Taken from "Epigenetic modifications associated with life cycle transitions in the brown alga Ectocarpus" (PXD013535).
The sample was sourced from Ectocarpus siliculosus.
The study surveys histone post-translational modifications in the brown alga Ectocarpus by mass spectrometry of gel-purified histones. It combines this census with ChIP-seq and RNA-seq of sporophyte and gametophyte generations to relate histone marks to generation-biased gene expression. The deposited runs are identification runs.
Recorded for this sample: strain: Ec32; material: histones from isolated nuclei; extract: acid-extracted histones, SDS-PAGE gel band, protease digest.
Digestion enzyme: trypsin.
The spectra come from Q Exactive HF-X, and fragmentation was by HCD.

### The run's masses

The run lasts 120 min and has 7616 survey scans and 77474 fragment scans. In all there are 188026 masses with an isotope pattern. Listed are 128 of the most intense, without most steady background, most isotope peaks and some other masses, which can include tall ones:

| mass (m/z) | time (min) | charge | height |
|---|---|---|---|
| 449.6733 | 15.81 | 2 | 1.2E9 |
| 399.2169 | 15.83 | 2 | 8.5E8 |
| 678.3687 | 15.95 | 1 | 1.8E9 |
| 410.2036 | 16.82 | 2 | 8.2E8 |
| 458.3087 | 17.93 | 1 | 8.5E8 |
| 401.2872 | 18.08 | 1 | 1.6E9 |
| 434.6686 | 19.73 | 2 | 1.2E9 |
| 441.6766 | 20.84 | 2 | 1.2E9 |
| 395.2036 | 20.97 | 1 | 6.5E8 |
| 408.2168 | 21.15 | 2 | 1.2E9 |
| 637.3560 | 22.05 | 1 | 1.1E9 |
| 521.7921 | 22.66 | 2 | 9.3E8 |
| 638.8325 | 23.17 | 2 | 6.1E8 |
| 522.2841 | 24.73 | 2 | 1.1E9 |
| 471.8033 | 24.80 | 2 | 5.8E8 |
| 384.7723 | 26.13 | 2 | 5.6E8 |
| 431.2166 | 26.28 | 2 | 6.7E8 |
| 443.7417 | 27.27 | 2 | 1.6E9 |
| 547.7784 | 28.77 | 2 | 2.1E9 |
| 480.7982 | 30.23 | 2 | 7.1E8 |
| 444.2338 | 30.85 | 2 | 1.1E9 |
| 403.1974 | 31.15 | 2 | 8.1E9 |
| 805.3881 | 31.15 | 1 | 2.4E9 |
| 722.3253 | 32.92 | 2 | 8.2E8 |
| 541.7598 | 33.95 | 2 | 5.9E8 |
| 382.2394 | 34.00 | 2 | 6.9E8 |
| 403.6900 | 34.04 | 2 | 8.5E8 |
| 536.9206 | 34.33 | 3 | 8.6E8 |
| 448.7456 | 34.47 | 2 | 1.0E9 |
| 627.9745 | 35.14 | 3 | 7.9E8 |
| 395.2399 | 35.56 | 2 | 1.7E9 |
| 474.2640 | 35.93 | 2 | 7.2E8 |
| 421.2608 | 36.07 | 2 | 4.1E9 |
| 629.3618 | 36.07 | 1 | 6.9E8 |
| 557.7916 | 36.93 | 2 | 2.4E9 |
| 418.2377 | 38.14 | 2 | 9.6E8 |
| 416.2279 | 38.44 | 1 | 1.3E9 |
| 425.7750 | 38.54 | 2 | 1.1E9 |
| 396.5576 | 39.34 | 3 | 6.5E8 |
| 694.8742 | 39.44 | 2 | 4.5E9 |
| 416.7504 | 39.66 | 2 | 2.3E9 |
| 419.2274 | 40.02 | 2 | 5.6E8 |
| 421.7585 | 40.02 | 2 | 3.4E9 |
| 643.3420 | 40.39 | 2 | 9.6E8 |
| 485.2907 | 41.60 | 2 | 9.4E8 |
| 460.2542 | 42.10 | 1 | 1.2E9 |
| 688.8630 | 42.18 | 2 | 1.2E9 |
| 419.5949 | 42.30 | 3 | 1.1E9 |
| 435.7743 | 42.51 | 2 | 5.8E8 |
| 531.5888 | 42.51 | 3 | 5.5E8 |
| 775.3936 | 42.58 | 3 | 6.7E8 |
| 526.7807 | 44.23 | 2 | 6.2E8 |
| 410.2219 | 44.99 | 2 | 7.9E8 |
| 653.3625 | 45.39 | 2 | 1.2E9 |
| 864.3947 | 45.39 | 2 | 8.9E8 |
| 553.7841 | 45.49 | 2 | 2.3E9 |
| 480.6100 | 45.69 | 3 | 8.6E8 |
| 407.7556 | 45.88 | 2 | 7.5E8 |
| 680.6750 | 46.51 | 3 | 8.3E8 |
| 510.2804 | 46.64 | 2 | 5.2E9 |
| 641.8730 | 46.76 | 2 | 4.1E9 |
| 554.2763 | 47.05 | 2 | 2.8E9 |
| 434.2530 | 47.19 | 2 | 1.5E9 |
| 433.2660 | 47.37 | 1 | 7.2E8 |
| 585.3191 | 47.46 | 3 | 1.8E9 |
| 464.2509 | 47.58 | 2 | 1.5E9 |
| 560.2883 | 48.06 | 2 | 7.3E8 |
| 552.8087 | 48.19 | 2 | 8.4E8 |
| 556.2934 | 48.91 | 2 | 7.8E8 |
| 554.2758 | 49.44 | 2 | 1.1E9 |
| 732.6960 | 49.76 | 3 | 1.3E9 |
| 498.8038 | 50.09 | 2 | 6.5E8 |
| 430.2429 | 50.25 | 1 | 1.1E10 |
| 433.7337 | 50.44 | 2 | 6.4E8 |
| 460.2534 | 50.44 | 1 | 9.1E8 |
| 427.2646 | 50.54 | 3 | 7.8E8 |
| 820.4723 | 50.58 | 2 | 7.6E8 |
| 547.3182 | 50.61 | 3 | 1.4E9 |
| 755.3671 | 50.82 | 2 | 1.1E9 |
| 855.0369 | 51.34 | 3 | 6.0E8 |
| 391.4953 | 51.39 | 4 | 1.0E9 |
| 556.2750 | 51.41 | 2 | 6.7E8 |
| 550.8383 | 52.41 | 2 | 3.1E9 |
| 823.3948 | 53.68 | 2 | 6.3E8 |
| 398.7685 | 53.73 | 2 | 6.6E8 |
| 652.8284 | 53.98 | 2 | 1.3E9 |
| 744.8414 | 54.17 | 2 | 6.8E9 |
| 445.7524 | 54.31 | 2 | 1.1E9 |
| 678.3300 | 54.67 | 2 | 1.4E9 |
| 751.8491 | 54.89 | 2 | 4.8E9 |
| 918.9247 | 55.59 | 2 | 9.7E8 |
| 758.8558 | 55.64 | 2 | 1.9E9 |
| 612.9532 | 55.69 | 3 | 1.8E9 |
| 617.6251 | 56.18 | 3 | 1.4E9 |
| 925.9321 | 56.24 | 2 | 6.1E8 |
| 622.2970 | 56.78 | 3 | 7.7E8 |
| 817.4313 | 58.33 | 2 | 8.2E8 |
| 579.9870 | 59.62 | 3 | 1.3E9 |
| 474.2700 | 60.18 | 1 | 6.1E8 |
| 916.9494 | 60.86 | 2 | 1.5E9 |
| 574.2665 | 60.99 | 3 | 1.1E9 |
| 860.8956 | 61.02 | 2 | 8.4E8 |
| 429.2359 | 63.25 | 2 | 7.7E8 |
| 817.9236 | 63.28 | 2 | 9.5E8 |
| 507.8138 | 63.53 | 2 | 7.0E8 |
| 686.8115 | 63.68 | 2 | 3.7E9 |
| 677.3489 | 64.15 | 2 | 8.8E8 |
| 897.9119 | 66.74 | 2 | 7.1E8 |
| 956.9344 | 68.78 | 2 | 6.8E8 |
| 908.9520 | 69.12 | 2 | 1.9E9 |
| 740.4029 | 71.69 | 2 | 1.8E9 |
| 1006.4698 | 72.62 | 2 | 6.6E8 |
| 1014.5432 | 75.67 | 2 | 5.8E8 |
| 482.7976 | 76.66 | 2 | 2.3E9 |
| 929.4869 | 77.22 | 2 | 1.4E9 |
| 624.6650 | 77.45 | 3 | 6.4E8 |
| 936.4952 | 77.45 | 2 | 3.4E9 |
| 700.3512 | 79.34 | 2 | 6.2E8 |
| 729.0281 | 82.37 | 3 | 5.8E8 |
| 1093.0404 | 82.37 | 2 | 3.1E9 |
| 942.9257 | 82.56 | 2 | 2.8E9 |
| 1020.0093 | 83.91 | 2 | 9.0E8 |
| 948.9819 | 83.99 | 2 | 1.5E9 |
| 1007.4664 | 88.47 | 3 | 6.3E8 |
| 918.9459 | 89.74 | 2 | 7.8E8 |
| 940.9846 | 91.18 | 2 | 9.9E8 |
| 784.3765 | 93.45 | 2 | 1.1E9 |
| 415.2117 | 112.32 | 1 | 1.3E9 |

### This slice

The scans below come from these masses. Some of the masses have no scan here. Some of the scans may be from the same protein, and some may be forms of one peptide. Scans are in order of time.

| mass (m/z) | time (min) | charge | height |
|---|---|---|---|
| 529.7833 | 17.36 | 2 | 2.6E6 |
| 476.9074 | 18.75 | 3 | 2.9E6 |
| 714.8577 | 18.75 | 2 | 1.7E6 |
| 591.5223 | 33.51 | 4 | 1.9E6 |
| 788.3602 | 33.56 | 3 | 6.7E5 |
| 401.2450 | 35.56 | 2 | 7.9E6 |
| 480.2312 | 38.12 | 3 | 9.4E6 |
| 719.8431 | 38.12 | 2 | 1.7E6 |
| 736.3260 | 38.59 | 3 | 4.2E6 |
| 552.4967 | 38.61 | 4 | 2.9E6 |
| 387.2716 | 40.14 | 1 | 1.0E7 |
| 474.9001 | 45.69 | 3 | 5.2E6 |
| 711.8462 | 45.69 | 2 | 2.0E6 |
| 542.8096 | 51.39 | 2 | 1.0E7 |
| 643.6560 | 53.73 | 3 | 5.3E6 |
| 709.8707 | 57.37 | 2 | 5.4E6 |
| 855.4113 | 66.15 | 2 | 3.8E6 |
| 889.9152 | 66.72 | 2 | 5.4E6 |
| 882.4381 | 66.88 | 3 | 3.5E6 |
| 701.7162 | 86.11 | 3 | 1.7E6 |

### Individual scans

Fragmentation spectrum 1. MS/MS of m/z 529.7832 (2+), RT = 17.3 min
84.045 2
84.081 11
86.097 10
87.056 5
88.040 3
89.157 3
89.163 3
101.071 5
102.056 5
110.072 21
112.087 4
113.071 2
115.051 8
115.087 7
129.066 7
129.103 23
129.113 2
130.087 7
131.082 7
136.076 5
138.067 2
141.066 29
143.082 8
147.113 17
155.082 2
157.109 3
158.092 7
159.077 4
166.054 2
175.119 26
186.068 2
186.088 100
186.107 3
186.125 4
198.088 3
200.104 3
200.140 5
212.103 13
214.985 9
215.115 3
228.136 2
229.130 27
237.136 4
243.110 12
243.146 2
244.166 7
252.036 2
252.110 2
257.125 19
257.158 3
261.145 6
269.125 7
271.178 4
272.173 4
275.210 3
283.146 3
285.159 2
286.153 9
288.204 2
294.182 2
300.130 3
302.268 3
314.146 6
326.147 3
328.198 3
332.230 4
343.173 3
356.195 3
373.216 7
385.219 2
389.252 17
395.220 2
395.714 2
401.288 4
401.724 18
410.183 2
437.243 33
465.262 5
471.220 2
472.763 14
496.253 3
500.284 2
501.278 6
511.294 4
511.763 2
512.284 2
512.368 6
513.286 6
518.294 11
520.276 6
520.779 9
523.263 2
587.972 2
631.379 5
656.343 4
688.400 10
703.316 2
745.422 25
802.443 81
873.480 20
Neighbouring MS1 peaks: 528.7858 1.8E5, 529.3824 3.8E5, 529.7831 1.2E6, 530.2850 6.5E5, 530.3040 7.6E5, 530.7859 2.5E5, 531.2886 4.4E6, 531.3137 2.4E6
Fragment ions: {"y1 +K": 147.113, "y2 +K": 275.210, "y3 +G": 332.230, "y4 +G": 389.252, "y5 +E": 518.294, "y6 +L": 631.379, "y7 +G": 688.400, "y8 +G": 745.422, "y8^2": 373.216, "y9 +G": 802.443, "y9^2": 401.724, "y10 +A": 873.480, "y10^2": 437.243, "y11^2 +A": 472.763, "y12^2 +G": 501.278, "b2 +GG": 115.051, "b3 +A": 186.088, "b4 +A": 257.125, "b5 +G": 314.146, "y1-H2O": 129.103, "y1-NH3": 130.087, "y5-H2O": 500.284, "b7-H2O": 410.183, "b8-H2O": 523.263, "a2": 87.056, "a3": 158.092, "a4": 229.130, "a5": 286.153, "parent-H2O^2": 520.779, "int GA-CO": 101.071, "int AA-CO": 115.087, "int GA": 129.066, "int AA": 143.082, "int GK": 186.125, "int GAA": 200.104, "int GGL": 228.136, "int AGGG": 243.110, "int GGK": 243.146, "int GGGL": 285.159, "imm. E-H2O": 84.045, "imm. K-NH3": 84.081, "imm. L/I": 86.097, "imm. E": 102.056}
Assignment: GGAAGGGLEGGKK, 99%
From: SHSP domain-containing protein (Esi_0255_0014, D7FTP7)

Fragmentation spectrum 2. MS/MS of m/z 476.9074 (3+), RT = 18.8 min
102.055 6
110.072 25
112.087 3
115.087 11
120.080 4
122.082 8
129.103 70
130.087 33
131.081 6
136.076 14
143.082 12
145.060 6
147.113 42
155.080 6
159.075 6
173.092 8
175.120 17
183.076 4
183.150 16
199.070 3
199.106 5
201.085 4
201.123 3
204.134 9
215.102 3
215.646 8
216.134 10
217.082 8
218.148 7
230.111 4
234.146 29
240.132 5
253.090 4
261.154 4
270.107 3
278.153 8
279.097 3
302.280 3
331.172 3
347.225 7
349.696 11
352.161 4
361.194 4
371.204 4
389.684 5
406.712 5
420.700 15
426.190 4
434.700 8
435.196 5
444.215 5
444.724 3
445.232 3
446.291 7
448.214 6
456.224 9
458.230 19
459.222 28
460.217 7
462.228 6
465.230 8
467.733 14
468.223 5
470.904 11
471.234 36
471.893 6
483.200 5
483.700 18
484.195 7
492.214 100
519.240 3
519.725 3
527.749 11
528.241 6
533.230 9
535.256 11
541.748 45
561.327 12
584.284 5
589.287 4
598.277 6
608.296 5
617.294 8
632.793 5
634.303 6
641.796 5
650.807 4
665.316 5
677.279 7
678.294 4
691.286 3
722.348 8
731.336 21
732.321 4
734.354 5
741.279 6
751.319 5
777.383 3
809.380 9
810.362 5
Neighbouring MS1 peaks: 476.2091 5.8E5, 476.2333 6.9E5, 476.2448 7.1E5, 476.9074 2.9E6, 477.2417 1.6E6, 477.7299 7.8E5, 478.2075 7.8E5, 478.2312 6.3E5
Fragment ions: {"y1 +K": 147.113, "y2 +S": 234.146, "y3 +I": 347.225, "y4 +V": 446.291, "y5 +D": 561.327, "y6^2 +H": 349.696, "y7^2 +N": 406.712, "y8^2 +E": 471.234, "b5": 617.294, "b6 +N": 731.336, "b7^2 +H": 434.700, "b8^2 +D": 492.214, "b9^2 +V": 541.748, "b11^2 +IS": 641.796, "y1-H2O": 129.103, "y1-NH3": 130.087, "y2-H2O": 216.134, "y8-H2O^2": 462.228, "b7-NH3^2": 426.190, "b8-H2O^2": 483.200, "b8-NH3^2": 483.700, "b9-NH3^2": 533.230, "b10-H2O^2": 589.287, "b11-H2O^2": 632.793, "parent-H2O^3": 470.904, "int IS": 201.123, "int DV": 215.102, "int HDV": 352.161, "imm. E": 102.055, "imm. H": 110.072, "imm. R-NH3": 112.087}
Assignment: TTREENHDVISK, 99%
From: SHSP domain-containing protein (Esi_0255_0014, D7FTP7)

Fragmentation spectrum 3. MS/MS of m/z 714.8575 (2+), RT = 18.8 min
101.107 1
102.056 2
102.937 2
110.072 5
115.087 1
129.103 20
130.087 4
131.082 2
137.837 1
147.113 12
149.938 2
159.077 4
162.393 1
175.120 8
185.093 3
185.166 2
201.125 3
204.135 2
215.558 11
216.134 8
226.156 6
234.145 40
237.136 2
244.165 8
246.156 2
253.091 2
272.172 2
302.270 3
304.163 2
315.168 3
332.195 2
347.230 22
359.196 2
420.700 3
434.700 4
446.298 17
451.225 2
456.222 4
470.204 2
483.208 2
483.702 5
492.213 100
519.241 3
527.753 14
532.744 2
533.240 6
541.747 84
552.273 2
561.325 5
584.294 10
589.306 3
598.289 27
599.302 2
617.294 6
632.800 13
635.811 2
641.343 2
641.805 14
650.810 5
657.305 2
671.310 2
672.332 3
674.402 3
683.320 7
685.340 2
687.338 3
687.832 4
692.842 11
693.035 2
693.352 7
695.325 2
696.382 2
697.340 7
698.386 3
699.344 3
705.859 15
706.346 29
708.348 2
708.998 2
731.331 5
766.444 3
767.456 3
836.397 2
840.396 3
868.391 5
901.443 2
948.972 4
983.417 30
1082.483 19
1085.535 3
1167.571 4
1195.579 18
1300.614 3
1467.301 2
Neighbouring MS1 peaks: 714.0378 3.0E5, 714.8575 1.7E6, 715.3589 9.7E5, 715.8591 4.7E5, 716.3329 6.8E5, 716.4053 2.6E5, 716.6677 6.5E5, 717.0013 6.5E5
Same neutral mass as scan 2, at another charge and at about the same time. Recurring here: scan 2's b8^2, b9^2, b11^2, y1, y2, y3, y4 and y5.
Fragment ions: {"y1 +K": 147.113, "y2 +S": 234.145, "y3 +I": 347.230, "y4 +V": 446.298, "y5 +D": 561.325, "y6 +H": 698.386, "b5": 617.294, "b6 +N": 731.331, "b7 +H": 868.391, "b7^2": 434.700, "b8 +D": 983.417, "b8^2": 492.213, "b9 +V": 1082.483, "b9^2": 541.747, "b10 +I": 1195.579, "b10^2": 598.289, "b11^2 +S": 641.805, "y1-H2O": 129.103, "y1-NH3": 130.087, "y2-H2O": 216.134, "b2-H2O": 185.093, "b8-H2O^2": 483.208, "b8-NH3^2": 483.702, "b9-H2O^2": 532.744, "b9-NH3^2": 533.240, "b11-H2O^2": 632.800, "a7": 840.396, "a10": 1167.571, "parent-H2O^2": 705.859, "parent-NH3^2": 706.346, "int IS": 201.125, "int HD": 253.091, "imm. K": 101.107, "imm. E": 102.056, "imm. H": 110.072}
Assignment: TTREENHDVISK, 99%
From: SHSP domain-containing protein (Esi_0255_0014, D7FTP7)

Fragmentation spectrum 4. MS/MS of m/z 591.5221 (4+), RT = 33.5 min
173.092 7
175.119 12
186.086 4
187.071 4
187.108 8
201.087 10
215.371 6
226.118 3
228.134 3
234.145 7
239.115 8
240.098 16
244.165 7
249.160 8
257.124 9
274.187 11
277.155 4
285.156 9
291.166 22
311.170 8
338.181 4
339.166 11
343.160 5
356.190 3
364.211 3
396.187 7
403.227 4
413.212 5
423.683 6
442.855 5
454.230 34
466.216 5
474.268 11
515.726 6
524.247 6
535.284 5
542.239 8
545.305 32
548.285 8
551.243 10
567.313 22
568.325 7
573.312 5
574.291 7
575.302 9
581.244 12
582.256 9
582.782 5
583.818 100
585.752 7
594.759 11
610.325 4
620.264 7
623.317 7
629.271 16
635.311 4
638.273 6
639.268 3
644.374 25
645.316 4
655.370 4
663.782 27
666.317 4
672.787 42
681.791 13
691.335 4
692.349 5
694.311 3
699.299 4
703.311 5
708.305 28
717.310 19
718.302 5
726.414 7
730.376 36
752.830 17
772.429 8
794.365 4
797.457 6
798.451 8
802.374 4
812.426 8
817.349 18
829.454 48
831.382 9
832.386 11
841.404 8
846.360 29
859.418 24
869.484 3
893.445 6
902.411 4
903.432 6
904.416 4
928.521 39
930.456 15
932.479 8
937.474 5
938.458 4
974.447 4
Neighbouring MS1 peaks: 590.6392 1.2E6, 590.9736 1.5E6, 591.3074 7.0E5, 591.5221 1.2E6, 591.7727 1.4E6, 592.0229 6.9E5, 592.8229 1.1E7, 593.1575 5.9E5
Fragment ions: {"y2 +SK": 234.145, "y3 +G": 291.166, "y4 +Y": 454.230, "y5 +L": 567.313, "y6 +Y": 730.376, "y7 +E": 859.418, "y8 +A": 930.456, "b4": 466.216, "b5 +D": 581.244, "b7 +QH": 846.360, "b7^2": 423.683, "b9^2 +PS": 515.726, "b10^2 +A": 551.243, "b11^2 +S": 594.759, "b12^2 +S": 638.273, "b13^2 +S": 681.791, "b14^2 +A": 717.310, "b15^2 +A": 752.830, "b16^2 +E": 817.349, "y7-H2O": 841.404, "b10-H2O^2": 542.239, "b11-H2O^2": 585.752, "b12-H2O^2": 629.271, "b13-H2O^2": 672.787, "b14-H2O^2": 708.305, "int PSAS": 343.160}
Assignment: RHGDDQHPSASSSAAEYLYGSK, 99%
From: SHSP domain-containing protein (Esi_0255_0014, D7FTP7)

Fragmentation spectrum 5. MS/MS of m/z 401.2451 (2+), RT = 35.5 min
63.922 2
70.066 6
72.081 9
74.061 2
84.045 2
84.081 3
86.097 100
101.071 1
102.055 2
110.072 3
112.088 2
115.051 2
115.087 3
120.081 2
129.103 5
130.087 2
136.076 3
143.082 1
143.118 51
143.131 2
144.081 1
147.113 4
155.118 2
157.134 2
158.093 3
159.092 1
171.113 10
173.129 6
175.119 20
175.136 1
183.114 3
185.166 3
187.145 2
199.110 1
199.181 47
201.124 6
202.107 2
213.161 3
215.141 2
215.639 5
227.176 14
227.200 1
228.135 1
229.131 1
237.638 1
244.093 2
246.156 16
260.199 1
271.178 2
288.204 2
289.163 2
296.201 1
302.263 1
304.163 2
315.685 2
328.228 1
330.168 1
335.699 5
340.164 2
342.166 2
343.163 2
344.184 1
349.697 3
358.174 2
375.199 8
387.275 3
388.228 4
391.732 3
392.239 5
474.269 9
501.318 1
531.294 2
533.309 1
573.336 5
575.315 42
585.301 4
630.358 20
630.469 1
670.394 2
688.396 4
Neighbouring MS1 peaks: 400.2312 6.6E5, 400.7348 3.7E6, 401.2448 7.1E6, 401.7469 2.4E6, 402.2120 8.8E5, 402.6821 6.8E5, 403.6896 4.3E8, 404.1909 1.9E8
Fragment ions: {"y1 +R": 175.119, "y2 +A": 246.156, "y3 +E": 375.199, "y4 +V": 474.269, "y4^2": 237.638, "y5 +T": 575.315, "y6 +L": 688.396, "b2 +LL": 227.176, "y1-NH3": 158.093, "y2-NH3": 229.131, "y3-NH3": 358.174, "y6-H2O": 670.394, "y6-H2O^2": 335.699, "a2": 199.181, "parent-H2O^2": 392.239, "int TV-CO": 173.129, "int TV-H2O": 183.114, "int LT-CO": 187.145, "int TV": 201.124, "int LT": 215.141, "int TVE": 330.168, "imm. V": 72.081, "imm. T": 74.061, "imm. E-H2O": 84.045, "imm. L/I": 86.097, "imm. E": 102.055, "imm. R-NH3": 112.088}
Assignment: LLTVEAR, 95%
From: SHSP domain-containing protein (Esi_0255_0014, D7FTP7)

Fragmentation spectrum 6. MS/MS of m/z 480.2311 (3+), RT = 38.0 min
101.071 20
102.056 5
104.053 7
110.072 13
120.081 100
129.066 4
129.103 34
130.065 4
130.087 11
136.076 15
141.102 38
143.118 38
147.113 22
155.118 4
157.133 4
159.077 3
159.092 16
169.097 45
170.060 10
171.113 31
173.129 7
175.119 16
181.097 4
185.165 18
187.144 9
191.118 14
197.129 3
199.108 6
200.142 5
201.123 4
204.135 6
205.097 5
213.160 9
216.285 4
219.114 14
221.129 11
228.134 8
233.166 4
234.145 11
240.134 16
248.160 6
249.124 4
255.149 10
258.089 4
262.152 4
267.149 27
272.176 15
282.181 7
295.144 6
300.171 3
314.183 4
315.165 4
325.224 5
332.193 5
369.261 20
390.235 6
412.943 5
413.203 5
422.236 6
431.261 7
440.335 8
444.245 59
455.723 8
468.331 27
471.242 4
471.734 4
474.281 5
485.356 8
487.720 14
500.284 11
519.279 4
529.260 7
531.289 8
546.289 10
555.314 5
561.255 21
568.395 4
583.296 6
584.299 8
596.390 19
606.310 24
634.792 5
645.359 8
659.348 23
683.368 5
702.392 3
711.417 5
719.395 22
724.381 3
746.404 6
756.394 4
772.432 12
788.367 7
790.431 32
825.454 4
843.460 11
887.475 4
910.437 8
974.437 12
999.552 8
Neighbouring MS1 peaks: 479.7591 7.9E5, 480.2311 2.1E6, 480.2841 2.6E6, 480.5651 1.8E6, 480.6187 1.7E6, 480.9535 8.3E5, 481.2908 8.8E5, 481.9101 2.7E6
Fragment ions: {"y1 +K": 147.113, "y2 +S": 234.145, "y7": 788.367, "y9 +GE": 974.437, "y9^2": 487.720, "y10^2 +F": 561.255, "y11^2 +F": 634.792, "b2 +VA": 171.113, "y1-H2O": 129.103, "y1-NH3": 130.087, "y9-CH4SO": 910.437, "y9-CH4SO^2": 455.723, "y10-CH4SO^2": 529.260, "b3-H2O": 300.171, "a2": 143.118, "imm. E": 102.056, "imm. M": 104.053, "imm. H": 110.072, "imm. F": 120.081}
Assignment: VAFFGEGNHM(ox)VSK, 99%
From: SHSP domain-containing protein (Esi_0255_0014, D7FTP7)

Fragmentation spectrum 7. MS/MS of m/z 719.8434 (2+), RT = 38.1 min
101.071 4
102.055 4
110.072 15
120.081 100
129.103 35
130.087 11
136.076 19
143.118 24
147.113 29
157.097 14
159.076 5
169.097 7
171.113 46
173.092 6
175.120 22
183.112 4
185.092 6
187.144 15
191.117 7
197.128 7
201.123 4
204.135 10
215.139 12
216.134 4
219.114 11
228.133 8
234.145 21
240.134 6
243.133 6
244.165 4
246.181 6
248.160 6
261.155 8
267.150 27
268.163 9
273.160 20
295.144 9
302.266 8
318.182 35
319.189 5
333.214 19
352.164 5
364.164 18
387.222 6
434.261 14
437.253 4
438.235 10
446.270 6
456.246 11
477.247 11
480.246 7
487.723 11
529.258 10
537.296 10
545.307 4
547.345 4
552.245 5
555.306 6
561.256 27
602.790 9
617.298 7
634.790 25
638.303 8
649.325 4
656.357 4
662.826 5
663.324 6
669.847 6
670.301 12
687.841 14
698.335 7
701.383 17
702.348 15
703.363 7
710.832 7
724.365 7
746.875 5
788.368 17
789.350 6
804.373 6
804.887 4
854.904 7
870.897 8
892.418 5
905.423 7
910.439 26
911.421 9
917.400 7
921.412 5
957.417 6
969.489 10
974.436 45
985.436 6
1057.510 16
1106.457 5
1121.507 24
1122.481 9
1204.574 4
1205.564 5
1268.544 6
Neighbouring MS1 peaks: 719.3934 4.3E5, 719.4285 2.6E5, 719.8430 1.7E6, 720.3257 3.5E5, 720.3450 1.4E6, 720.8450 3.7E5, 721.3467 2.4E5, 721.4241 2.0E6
Same neutral mass as scan 6, in a different charge state and at about the same time. Shared peaks include that scan's b2, y1, y2, y7, y9, y9^2, y10^2 and y11^2.
Fragment ions: {"y1 +K": 147.113, "y2 +S": 234.145, "y3 +V": 333.214, "y4 +M(ox)": 480.246, "y5 +H": 617.298, "y7 +GN": 788.368, "y9 +GE": 974.436, "y9^2": 487.723, "y10 +F": 1121.507, "y10^2": 561.256, "y11^2 +F": 634.790, "y12^2 +A": 670.301, "b2 +VA": 171.113, "b3 +F": 318.182, "b10": 1106.457, "y1-H2O": 129.103, "y1-NH3": 130.087, "y2-H2O": 216.134, "y9-CH4SO": 910.439, "y9-NH3": 957.417, "y10-CH4SO": 1057.510, "y10-CH4SO^2": 529.258, "y10-H2O^2": 552.245, "y11-CH4SO": 1204.574, "y11-CH4SO^2": 602.790, "b8-H2O": 804.373, "a2": 143.118, "parent-CH4SO^2": 687.841, "parent-H2O^2": 710.832, "int AF-CO": 191.117, "int AF": 219.114, "int FF-CO": 267.150, "int FF": 295.144, "int FFG": 352.164, "imm. E": 102.055, "imm. H": 110.072, "imm. F": 120.081}
Assignment: VAFFGEGNHM(ox)VSK, 99%
From: SHSP domain-containing protein (Esi_0255_0014, D7FTP7)

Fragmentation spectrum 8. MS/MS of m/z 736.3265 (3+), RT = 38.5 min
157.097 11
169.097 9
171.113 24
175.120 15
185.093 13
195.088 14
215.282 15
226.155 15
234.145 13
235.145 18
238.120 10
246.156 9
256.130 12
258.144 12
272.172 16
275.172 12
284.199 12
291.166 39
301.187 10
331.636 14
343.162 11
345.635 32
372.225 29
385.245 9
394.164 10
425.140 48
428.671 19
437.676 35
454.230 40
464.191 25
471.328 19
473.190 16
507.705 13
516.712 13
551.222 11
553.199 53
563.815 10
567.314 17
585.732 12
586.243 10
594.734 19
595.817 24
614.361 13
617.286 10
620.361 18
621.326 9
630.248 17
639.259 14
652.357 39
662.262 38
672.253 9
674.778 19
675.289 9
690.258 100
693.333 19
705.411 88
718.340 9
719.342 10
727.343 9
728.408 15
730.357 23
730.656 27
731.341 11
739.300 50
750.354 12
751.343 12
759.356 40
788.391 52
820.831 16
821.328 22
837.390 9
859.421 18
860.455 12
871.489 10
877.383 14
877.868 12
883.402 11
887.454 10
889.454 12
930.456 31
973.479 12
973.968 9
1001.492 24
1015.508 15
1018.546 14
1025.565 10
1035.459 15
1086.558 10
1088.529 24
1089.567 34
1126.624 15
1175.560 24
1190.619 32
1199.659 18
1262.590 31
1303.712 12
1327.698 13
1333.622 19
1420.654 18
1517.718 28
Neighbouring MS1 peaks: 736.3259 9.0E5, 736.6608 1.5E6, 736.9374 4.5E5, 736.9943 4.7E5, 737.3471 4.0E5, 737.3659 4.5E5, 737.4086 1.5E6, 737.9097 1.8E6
Against scan 4, the neutral mass is about 156.10 Da lighter. Shared peaks include scan 4's y2, y3, y4, y5, y7 and y8. Moved by the same mass, divided by the ion's charge: that scan's b5 to 425.140 (b4 here), b7 to 690.258 (b6 here), b7^2 to 345.635 (b6^2 here), b9^2 to 437.676 (b8^2 here), b10^2 to 473.190 (b9^2 here).
Fragment ions: {"y2 +SK": 234.145, "y3 +G": 291.166, "y4 +Y": 454.230, "y5 +L": 567.314, "y7 +EY": 859.421, "y8 +A": 930.456, "y9 +A": 1001.492, "y10 +S": 1088.529, "y11 +S": 1175.560, "y12 +S": 1262.590, "y13 +A": 1333.622, "y14 +S": 1420.654, "y15 +P": 1517.718, "y15^2": 759.356, "y20^2": 1035.459, "b2 +HG": 195.088, "b4 +DD": 425.140, "b5 +Q": 553.199, "b6 +H": 690.258, "b6^2": 345.635, "b7^2 +P": 394.164, "b8^2 +S": 437.676, "b9^2 +A": 473.190, "b10^2 +S": 516.712, "b13^2 +SSA": 639.259, "b14^2 +A": 674.778, "b15^2 +E": 739.300, "b16^2 +Y": 820.831, "b17^2 +L": 877.383, "y15-H2O^2": 750.354, "y17-NH3^2": 883.402, "b6-H2O": 672.253, "b8-H2O^2": 428.671, "b9-H2O^2": 464.191, "b10-H2O^2": 507.705, "b11-H2O^2": 551.222, "b12-H2O^2": 594.734, "b13-H2O^2": 630.248, "a6": 662.262, "parent-NH3^3": 730.656, "int PS-CO": 157.097, "int PS": 185.093, "int PSA-H2O": 238.120, "int PSA": 256.130, "int PSAS": 343.162, "b16^2 13C": 821.328}
Assignment: HGDDQHPSASSSAAEYLYGSK, 99%
From: SHSP domain-containing protein (Esi_0255_0014, D7FTP7)

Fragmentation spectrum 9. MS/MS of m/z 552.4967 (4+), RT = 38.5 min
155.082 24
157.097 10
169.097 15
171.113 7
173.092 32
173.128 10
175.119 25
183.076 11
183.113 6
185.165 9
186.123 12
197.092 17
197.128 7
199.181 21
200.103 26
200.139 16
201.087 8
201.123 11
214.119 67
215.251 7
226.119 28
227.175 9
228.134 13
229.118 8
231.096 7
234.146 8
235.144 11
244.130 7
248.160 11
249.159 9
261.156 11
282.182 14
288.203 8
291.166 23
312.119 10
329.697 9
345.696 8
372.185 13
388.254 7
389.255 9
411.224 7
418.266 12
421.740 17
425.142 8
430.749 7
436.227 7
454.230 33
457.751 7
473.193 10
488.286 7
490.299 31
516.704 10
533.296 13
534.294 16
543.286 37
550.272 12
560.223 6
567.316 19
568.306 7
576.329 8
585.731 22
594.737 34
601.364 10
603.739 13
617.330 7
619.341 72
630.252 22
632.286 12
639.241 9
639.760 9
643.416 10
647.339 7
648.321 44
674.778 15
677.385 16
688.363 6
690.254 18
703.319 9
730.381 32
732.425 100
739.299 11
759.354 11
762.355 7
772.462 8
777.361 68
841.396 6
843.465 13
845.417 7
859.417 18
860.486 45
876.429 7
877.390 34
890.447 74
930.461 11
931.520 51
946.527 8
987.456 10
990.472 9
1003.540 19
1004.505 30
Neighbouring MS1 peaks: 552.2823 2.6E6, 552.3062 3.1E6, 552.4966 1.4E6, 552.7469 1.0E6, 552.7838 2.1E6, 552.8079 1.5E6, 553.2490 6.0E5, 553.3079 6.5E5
Same neutral mass as scan 8, in a different charge state and at about the same time. Recurring here: scan 8's b17^2, y2, y3, y4, y5, y7, y8 and y15^2.
Fragment ions: {"y2 +SK": 234.146, "y3 +G": 291.166, "y4 +Y": 454.230, "y5 +L": 567.316, "y6 +Y": 730.381, "y7 +E": 859.417, "y8 +A": 930.461, "y15^2": 759.354, "b4": 425.142, "b6 +QH": 690.254, "b9^2 +PSA": 473.193, "b10^2 +S": 516.704, "b11^2 +S": 560.223, "b12^2 +S": 603.739, "b14^2 +AA": 674.778, "b15^2 +E": 739.299, "b17^2 +YL": 877.390, "y4-H2O": 436.227, "y7-H2O": 841.396, "b12-H2O^2": 594.737, "b13-H2O^2": 630.252}
Assignment: HGDDQHPSASSSAAEYLYGSK, 99%
From: SHSP domain-containing protein (Esi_0255_0014, D7FTP7)
Likely co-fragmented peptide: ATAQLETTLR, 2+, precursor 552.31. Ions: b2 173.092, y1 175.119, b3 244.130, y2 288.203, b4 372.185, y4 490.299, y5 619.341, y6 732.425, y7 860.486, y8 931.520

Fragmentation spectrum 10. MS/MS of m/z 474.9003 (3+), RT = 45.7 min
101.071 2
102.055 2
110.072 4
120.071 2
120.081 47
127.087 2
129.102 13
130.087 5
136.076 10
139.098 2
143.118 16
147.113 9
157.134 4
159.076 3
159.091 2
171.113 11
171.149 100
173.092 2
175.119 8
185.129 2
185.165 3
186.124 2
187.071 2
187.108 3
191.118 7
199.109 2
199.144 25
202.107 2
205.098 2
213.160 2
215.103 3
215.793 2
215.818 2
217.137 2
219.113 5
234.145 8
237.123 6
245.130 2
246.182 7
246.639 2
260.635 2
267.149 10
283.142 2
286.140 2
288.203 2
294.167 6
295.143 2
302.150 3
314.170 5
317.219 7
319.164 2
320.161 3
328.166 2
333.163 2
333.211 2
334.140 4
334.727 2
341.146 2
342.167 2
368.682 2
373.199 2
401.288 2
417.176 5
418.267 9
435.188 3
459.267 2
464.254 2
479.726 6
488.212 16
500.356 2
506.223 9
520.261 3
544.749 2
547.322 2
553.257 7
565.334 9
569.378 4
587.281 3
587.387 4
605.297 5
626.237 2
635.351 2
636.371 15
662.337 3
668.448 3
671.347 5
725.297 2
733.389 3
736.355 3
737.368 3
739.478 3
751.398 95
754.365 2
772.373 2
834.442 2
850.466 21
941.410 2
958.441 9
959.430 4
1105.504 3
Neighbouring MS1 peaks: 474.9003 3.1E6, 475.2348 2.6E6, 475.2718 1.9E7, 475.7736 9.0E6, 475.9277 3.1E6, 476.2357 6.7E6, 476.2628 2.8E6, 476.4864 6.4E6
Relative to scan 6, the neutral mass is about 15.99 Da lighter. The peaks in common include that scan's b2, y1 and y2. Shifted by that mass, divided by the ion's charge: scan 6's y7 to 772.373, y9 to 958.441, y9^2 to 479.726, y10^2 to 553.257.
Fragment ions: {"y1 +K": 147.113, "y2 +S": 234.145, "y3 +V": 333.211, "y4 +M": 464.254, "y7 +GNH": 772.373, "y9 +GE": 958.441, "y9^2": 479.726, "y10 +F": 1105.504, "y10^2": 553.257, "b2 +VA": 171.113, "b9": 959.430, "y1-H2O": 129.102, "y1-NH3": 130.087, "y7-H2O": 754.365, "y10-NH3^2": 544.749, "b9-H2O": 941.410, "a2": 143.118, "int FGE": 334.140, "imm. E": 102.055, "imm. H": 110.072, "imm. F": 120.081}
Assignment: VAFFGEGNHMVSK, 99%
From: SHSP domain-containing protein (Esi_0255_0014, D7FTP7)
Likely co-fragmented peptide: VVDAFTAVK, 2+, precursor 475.27. Ions: b2 199.144, y2 246.182, b3 314.170, y3 317.219, y4 418.267, y5 565.334, y6 636.371, y7 751.398, y8 850.466

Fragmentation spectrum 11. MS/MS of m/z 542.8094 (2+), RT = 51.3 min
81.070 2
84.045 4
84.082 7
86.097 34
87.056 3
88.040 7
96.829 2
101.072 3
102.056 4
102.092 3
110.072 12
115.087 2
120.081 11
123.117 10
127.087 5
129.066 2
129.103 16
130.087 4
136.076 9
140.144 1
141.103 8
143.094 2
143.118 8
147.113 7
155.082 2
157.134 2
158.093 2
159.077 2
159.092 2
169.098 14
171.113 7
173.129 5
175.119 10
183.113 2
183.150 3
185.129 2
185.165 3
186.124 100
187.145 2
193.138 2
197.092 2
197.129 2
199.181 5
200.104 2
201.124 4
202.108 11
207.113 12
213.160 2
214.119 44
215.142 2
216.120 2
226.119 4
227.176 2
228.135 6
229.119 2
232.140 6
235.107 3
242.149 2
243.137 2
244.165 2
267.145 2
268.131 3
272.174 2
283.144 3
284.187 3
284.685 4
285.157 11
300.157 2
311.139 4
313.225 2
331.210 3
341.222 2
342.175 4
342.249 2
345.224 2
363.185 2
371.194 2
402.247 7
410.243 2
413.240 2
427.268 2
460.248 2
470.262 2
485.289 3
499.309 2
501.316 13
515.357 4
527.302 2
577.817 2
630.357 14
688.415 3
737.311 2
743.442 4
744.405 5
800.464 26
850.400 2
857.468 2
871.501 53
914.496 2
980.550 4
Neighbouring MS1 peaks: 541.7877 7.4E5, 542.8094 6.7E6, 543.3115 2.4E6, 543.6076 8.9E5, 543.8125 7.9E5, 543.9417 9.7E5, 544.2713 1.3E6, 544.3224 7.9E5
Fragment ions: {"y1 +R": 175.119, "y2 +G": 232.140, "y3 +V": 331.210, "y4 +A": 402.247, "y5 +V": 501.316, "y6 +E": 630.357, "y7 +L": 743.442, "y8 +G": 800.464, "y9 +A": 871.501, "b2 +NV": 214.119, "b3 +A": 285.157, "b4 +G": 342.175, "y1-NH3": 158.093, "b2-NH3": 197.092, "b3-H2O": 267.145, "b3-NH3": 268.131, "a1": 87.056, "a2": 186.124, "int AG-CO": 101.072, "int AG": 129.066, "int VA-CO": 143.118, "int VA": 171.113, "int EV-CO": 201.124, "int VAG": 228.135, "int EV": 229.119, "int AGL": 242.149, "int GLE": 300.157, "int AGLE": 371.194, "int LEVA": 413.240, "imm. E-H2O": 84.045, "imm. L/I": 86.097, "imm. E": 102.056}
Assignment: NVAGLEVAVGR, 99%
From: SHSP domain-containing protein (Esi_0255_0014, D7FTP7)

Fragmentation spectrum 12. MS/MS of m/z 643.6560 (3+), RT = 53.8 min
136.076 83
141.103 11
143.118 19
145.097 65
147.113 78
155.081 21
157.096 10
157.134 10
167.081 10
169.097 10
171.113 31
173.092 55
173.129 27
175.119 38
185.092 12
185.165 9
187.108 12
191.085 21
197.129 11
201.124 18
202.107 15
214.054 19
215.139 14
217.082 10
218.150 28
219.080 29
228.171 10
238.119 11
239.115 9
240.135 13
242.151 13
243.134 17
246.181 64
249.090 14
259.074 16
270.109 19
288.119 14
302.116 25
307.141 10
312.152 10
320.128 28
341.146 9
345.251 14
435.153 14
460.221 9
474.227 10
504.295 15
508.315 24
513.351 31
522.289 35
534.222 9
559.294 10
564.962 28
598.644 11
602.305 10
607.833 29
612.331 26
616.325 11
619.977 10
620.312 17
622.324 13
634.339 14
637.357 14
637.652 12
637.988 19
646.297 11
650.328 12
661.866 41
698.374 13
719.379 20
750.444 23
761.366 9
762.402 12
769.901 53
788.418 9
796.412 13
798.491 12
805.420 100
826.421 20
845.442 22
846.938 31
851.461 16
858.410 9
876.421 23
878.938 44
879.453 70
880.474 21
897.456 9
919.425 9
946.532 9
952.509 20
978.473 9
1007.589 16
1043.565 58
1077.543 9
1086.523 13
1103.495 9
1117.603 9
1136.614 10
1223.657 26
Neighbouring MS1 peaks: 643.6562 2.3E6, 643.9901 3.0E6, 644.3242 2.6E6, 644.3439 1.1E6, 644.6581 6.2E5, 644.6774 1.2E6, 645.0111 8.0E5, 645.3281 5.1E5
Fragment ions: {"y1 +K": 147.113, "y2 +V": 246.181, "y3 +V": 345.251, "y3^2": 173.129, "y4 +Y": 508.315, "y5 +E": 637.357, "y6 +L": 750.444, "y8 +KE": 1007.589, "y8^2": 504.295, "y9 +E": 1136.614, "y10 +S": 1223.657, "y10^2": 612.331, "y11^2 +V": 661.866, "y12^2 +D": 719.379, "y13^2 +T": 769.901, "y14^2 +A": 805.420, "y15^2 +M(ox)": 878.938, "y16^3 +T": 619.977, "b2 +AT": 173.092, "b3 +M(ox)": 320.128, "y2-H2O": 228.171, "y14-H2O^2": 796.412, "y15-CH4SO^2": 846.938, "b2-H2O": 155.081, "b3-H2O": 302.116, "a2": 145.097, "parent-CH4SO^3": 622.324, "parent-H2O^3": 637.652, "parent-NH3^3": 637.988, "int VS-H2O": 169.097, "int VS": 187.108, "int M(ox)A-CO": 191.085, "int EL-CO": 215.139, "int TD": 217.082, "int M(ox)A": 219.080, "int EL": 243.134, "int TM(ox)": 249.090, "int ATD-H2O": 270.109, "int ATD": 288.119, "int M(ox)ATD": 435.153, "imm. Y": 136.076, "y16^3 13C": 620.312}
Assignment: ATM(ox)ATDVSEKELEYVVK, 99%
From: SHSP domain-containing protein (Esi_0255_0014, D7FTP7)

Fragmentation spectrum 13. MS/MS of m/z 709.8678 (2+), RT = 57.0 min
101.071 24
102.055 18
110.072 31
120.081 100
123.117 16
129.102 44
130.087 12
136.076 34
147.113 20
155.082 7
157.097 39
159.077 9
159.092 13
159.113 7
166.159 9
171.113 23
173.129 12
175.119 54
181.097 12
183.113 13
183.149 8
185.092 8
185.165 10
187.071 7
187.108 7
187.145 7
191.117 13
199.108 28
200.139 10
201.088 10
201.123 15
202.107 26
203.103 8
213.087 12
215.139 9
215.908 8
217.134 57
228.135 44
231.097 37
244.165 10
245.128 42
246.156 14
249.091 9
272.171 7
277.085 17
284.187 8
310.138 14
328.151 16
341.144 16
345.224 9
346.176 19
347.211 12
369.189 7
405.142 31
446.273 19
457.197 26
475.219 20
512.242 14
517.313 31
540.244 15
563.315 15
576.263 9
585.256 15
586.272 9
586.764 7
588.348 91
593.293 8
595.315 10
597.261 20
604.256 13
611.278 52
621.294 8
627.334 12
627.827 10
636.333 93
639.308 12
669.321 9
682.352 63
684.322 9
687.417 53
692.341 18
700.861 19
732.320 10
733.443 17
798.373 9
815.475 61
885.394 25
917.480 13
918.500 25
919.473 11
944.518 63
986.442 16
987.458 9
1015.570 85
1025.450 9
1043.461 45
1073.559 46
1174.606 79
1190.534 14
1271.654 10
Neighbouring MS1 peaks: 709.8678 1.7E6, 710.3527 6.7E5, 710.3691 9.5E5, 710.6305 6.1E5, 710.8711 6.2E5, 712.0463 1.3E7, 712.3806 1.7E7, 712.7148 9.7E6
Fragment ions: {"y1 +R": 175.119, "y2 +A": 246.156, "y3 +V": 345.224, "y4 +T": 446.273, "y5 +A": 517.313, "y6 +A": 588.348, "y7 +V": 687.417, "y8 +Q": 815.475, "y9 +E": 944.518, "y10 +E": 1073.559, "y11 +T": 1174.606, "y12 +P": 1271.654, "y12^2": 636.333, "b2 +FP": 245.128, "b3 +T": 346.176, "b4 +E": 475.219, "b5 +E": 604.256, "b6 +Q": 732.320, "y12-H2O^2": 627.334, "y12-NH3^2": 627.827, "b8-NH3": 885.394, "a2": 217.134, "a5": 576.263, "parent-H2O^2": 700.861, "int VA": 171.113, "int TV-CO": 173.129, "int PT-H2O": 181.097, "int TV-H2O": 183.113, "int PT": 199.108, "int QV-CO": 200.139, "int TV": 201.123, "int TE-CO": 203.103, "int TE-H2O": 213.087, "int QV": 228.135, "int TE": 231.097, "int PTE-H2O": 310.138, "int PTE": 328.151, "int PTEE": 457.197, "int PTEEQ": 585.256, "int PTEEQV": 684.322, "imm. Q": 101.071, "imm. E": 102.055, "imm. F": 120.081}
Assignment: FPTEEQVAATVAR, 99%
From: SHSP domain-containing protein (Esi_0255_0014, D7FTP7)

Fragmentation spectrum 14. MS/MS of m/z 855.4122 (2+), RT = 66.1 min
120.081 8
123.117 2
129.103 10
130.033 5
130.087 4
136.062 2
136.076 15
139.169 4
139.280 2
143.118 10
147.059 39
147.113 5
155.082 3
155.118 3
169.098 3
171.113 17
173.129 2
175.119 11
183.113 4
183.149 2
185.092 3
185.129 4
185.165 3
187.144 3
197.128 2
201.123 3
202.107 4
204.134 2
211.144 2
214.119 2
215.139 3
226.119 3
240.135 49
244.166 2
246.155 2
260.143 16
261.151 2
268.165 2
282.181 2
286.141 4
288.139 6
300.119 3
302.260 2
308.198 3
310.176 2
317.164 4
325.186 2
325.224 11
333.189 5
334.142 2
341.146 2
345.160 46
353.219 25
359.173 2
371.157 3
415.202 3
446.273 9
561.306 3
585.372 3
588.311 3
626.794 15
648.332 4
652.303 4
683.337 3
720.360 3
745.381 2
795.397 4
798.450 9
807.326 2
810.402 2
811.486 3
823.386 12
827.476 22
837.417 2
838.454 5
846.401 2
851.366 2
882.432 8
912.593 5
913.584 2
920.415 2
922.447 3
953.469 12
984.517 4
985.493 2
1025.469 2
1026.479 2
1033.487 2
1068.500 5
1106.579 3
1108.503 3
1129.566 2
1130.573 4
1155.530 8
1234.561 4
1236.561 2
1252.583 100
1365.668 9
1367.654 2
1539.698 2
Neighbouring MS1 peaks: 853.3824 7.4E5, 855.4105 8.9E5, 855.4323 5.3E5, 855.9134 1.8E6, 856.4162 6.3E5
Fragment ions: {"y1 +R": 175.119, "y2 +A": 246.155, "y3 +S": 333.189, "y4 +I": 446.273, "y6 +SD": 648.332, "y7 +F": 795.397, "y8 +S": 882.432, "y9 +A": 953.469, "y10 +D": 1068.500, "y11 +S": 1155.530, "y12 +P": 1252.583, "y12^2": 626.794, "y13 +L": 1365.668, "y13^2": 683.337, "b2 +AV": 171.113, "b3 +C(pam)": 345.160, "y12-H2O": 1234.561, "a2": 143.118, "a3": 317.164, "parent-H2O^2": 846.401, "int IS-CO": 173.129, "int IS-H2O": 183.113, "int LP-CO": 183.149, "int PS": 185.092, "int IS": 201.123, "int LP": 211.144, "int C(pam)L-CO": 260.143, "int C(pam)L": 288.139, "int PSD": 300.119, "int PSDA": 371.157, "imm. F": 120.081}
Assignment: AVC(pam)LPSDASFSDISAR, 90%
From: SHSP domain-containing protein (Esi_0255_0014, D7FTP7)

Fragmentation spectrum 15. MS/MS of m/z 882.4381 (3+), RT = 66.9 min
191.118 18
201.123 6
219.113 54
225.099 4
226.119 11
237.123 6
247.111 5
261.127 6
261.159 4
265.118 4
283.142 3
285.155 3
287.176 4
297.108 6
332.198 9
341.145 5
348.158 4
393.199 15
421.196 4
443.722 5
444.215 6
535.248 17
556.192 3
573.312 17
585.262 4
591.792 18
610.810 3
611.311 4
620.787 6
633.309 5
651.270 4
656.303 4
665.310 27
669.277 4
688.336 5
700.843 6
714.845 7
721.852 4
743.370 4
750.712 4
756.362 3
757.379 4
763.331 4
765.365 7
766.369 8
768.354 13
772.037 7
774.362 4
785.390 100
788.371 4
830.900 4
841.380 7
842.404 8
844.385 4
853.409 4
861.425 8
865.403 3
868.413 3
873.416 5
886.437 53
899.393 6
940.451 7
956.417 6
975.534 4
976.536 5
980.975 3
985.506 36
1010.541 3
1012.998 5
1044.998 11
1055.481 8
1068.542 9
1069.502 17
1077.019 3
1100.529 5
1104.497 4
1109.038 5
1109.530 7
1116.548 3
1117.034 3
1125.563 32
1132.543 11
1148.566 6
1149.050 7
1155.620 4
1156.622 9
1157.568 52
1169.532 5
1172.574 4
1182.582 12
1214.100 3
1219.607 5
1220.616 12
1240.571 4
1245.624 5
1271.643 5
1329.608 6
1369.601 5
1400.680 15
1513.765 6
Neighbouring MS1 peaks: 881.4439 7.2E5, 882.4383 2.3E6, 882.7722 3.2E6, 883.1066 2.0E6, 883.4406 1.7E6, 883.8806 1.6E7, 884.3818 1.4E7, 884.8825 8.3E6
Fragment ions: {"y5": 573.312, "y6 +D": 688.336, "y7 +P": 785.390, "y7^2": 393.199, "y8 +T": 886.437, "y8^2": 443.722, "y9 +V": 985.506, "y10 +M(ox)": 1132.543, "y11 +L": 1245.624, "y17^2": 980.975, "y19^2 +GA": 1044.998, "y20^2 +Q": 1109.038, "y21^2 +P": 1157.568, "y21^3": 772.037, "y22^2 +L": 1214.100, "b2 +FA": 219.113, "b3 +L": 332.198, "b11": 1172.574, "b12 +V": 1271.643, "b13 +E": 1400.680, "b13^2": 700.843, "b14 +L": 1513.765, "b14^2": 757.379, "b15^2 +M(ox)": 830.900, "y10-CH4SO": 1068.542, "y19-CH4SO^2": 1012.998, "y20-NH3^2": 1100.529, "y21-CH4SO^2": 1125.563, "y21-H2O^2": 1148.566, "y21-NH3^2": 1149.050, "a2": 191.118, "int VT": 201.123, "int PQ": 226.119, "int M(ox)V": 247.111, "int LM(ox)": 261.127, "int PQG": 283.142, "int NGL": 285.155, "int M(ox)VT": 348.158}
Assignment: FALPQGATRDDVELM(ox)VTPDNNGLR, 99%
From: SHSP domain-containing protein (Esi_0255_0014, D7FTP7)

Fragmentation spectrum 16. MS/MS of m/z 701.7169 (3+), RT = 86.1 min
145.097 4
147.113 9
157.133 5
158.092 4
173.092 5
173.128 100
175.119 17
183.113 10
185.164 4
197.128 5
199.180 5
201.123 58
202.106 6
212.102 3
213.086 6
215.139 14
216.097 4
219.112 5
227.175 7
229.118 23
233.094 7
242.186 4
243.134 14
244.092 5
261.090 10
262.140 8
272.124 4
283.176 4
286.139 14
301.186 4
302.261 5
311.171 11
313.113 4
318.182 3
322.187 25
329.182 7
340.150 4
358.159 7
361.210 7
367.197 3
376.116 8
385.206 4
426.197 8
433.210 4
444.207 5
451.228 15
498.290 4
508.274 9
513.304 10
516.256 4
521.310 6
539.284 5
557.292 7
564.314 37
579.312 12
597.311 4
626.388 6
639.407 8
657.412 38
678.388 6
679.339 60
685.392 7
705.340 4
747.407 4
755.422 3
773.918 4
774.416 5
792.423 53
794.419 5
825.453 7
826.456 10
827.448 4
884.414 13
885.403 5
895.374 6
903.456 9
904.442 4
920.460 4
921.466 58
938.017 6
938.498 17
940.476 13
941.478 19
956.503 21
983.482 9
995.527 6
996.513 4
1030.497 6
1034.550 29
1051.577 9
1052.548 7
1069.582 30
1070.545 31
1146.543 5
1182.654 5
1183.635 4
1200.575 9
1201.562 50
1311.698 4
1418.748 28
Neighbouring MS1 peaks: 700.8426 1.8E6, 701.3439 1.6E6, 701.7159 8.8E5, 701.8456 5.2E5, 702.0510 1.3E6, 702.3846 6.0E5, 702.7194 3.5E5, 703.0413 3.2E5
Fragment ions: {"y1 +R": 175.119, "y2 +F": 322.187, "y3 +E": 451.228, "y4 +L": 564.314, "y5 +D": 679.339, "y6 +L": 792.423, "y7 +E": 921.466, "y8 +L": 1034.550, "y12": 1418.748, "y13^2 +K": 773.918, "y17^2": 938.017, "y18^2 +D": 995.527, "b2 +LD": 229.118, "b3 +G": 286.139, "b5 +AS": 444.207, "b6 +L": 557.292, "b7 +K": 685.392, "b10 +PSS": 956.503, "b11 +I": 1069.582, "y1-NH3": 158.092, "y6-H2O": 774.416, "y7-H2O": 903.456, "y7-NH3": 904.442, "b5-H2O": 426.197, "b6-H2O": 539.284, "b10-H2O": 938.498, "b11-H2O": 1051.577, "a2": 201.123, "int IL-CO": 199.180, "int LE-CO": 215.139, "int GAS": 216.097, "int IL": 227.175, "int LK": 242.186, "int LE": 243.134, "int DGA": 244.092, "int PSS": 272.124, "int GASL": 329.182, "int ELD-H2O": 340.150, "int ELD": 358.159, "int PSSI": 385.206, "int PSSIL": 498.290}
Assignment: LDGASLKPSSILELDLEFR, 99%
From: SHSP domain-containing protein (Esi_0255_0014, D7FTP7)

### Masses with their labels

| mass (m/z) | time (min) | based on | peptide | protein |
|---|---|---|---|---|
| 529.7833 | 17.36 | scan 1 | GGAAGGGLEGGKK | SHSP domain-containing protein (D7FTP7) |
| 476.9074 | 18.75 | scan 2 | TTREENHDVISK | SHSP domain-containing protein (D7FTP7) |
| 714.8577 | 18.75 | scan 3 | TTREENHDVISK | SHSP domain-containing protein (D7FTP7) |
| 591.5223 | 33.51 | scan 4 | RHGDDQHPSASSSAAEYLYGSK | SHSP domain-containing protein (D7FTP7) |
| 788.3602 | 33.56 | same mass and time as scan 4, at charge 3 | RHGDDQHPSASSSAAEYLYGSK | SHSP domain-containing protein (D7FTP7) |
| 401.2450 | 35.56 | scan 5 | LLTVEAR | SHSP domain-containing protein (D7FTP7) |
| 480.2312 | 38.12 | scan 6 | VAFFGEGNHM(ox)VSK | SHSP domain-containing protein (D7FTP7) |
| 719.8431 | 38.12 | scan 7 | VAFFGEGNHM(ox)VSK | SHSP domain-containing protein (D7FTP7) |
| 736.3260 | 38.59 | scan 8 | HGDDQHPSASSSAAEYLYGSK | SHSP domain-containing protein (D7FTP7) |
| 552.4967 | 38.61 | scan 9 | HGDDQHPSASSSAAEYLYGSK | SHSP domain-containing protein (D7FTP7) |
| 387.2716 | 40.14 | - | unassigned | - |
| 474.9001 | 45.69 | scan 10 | VAFFGEGNHMVSK | SHSP domain-containing protein (D7FTP7) |
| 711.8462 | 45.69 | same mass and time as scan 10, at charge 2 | VAFFGEGNHMVSK | SHSP domain-containing protein (D7FTP7) |
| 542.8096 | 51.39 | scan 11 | NVAGLEVAVGR | SHSP domain-containing protein (D7FTP7) |
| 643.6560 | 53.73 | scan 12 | ATM(ox)ATDVSEKELEYVVK | SHSP domain-containing protein (D7FTP7) |
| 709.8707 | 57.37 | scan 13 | FPTEEQVAATVAR | SHSP domain-containing protein (D7FTP7) |
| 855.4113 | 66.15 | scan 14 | AVC(pam)LPSDASFSDISAR | SHSP domain-containing protein (D7FTP7) |
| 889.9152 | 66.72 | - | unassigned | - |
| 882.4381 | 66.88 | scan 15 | FALPQGATRDDVELM(ox)VTPDNNGLR | SHSP domain-containing protein (D7FTP7) |
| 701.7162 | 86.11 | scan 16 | LDGASLKPSSILELDLEFR | SHSP domain-containing protein (D7FTP7) |

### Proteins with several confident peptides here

- Scans 1, 2, 3, 4, 5, 6, 7, 8, 9, 10, 11, 12, 13, 14, 15 and 16: 12 peptides of SHSP domain-containing protein (Esi_0255_0014, D7FTP7). These scans cover residues 141-159, 243-283, 298-310, 325-394, 405-417 and 420-430 of its 442 residues.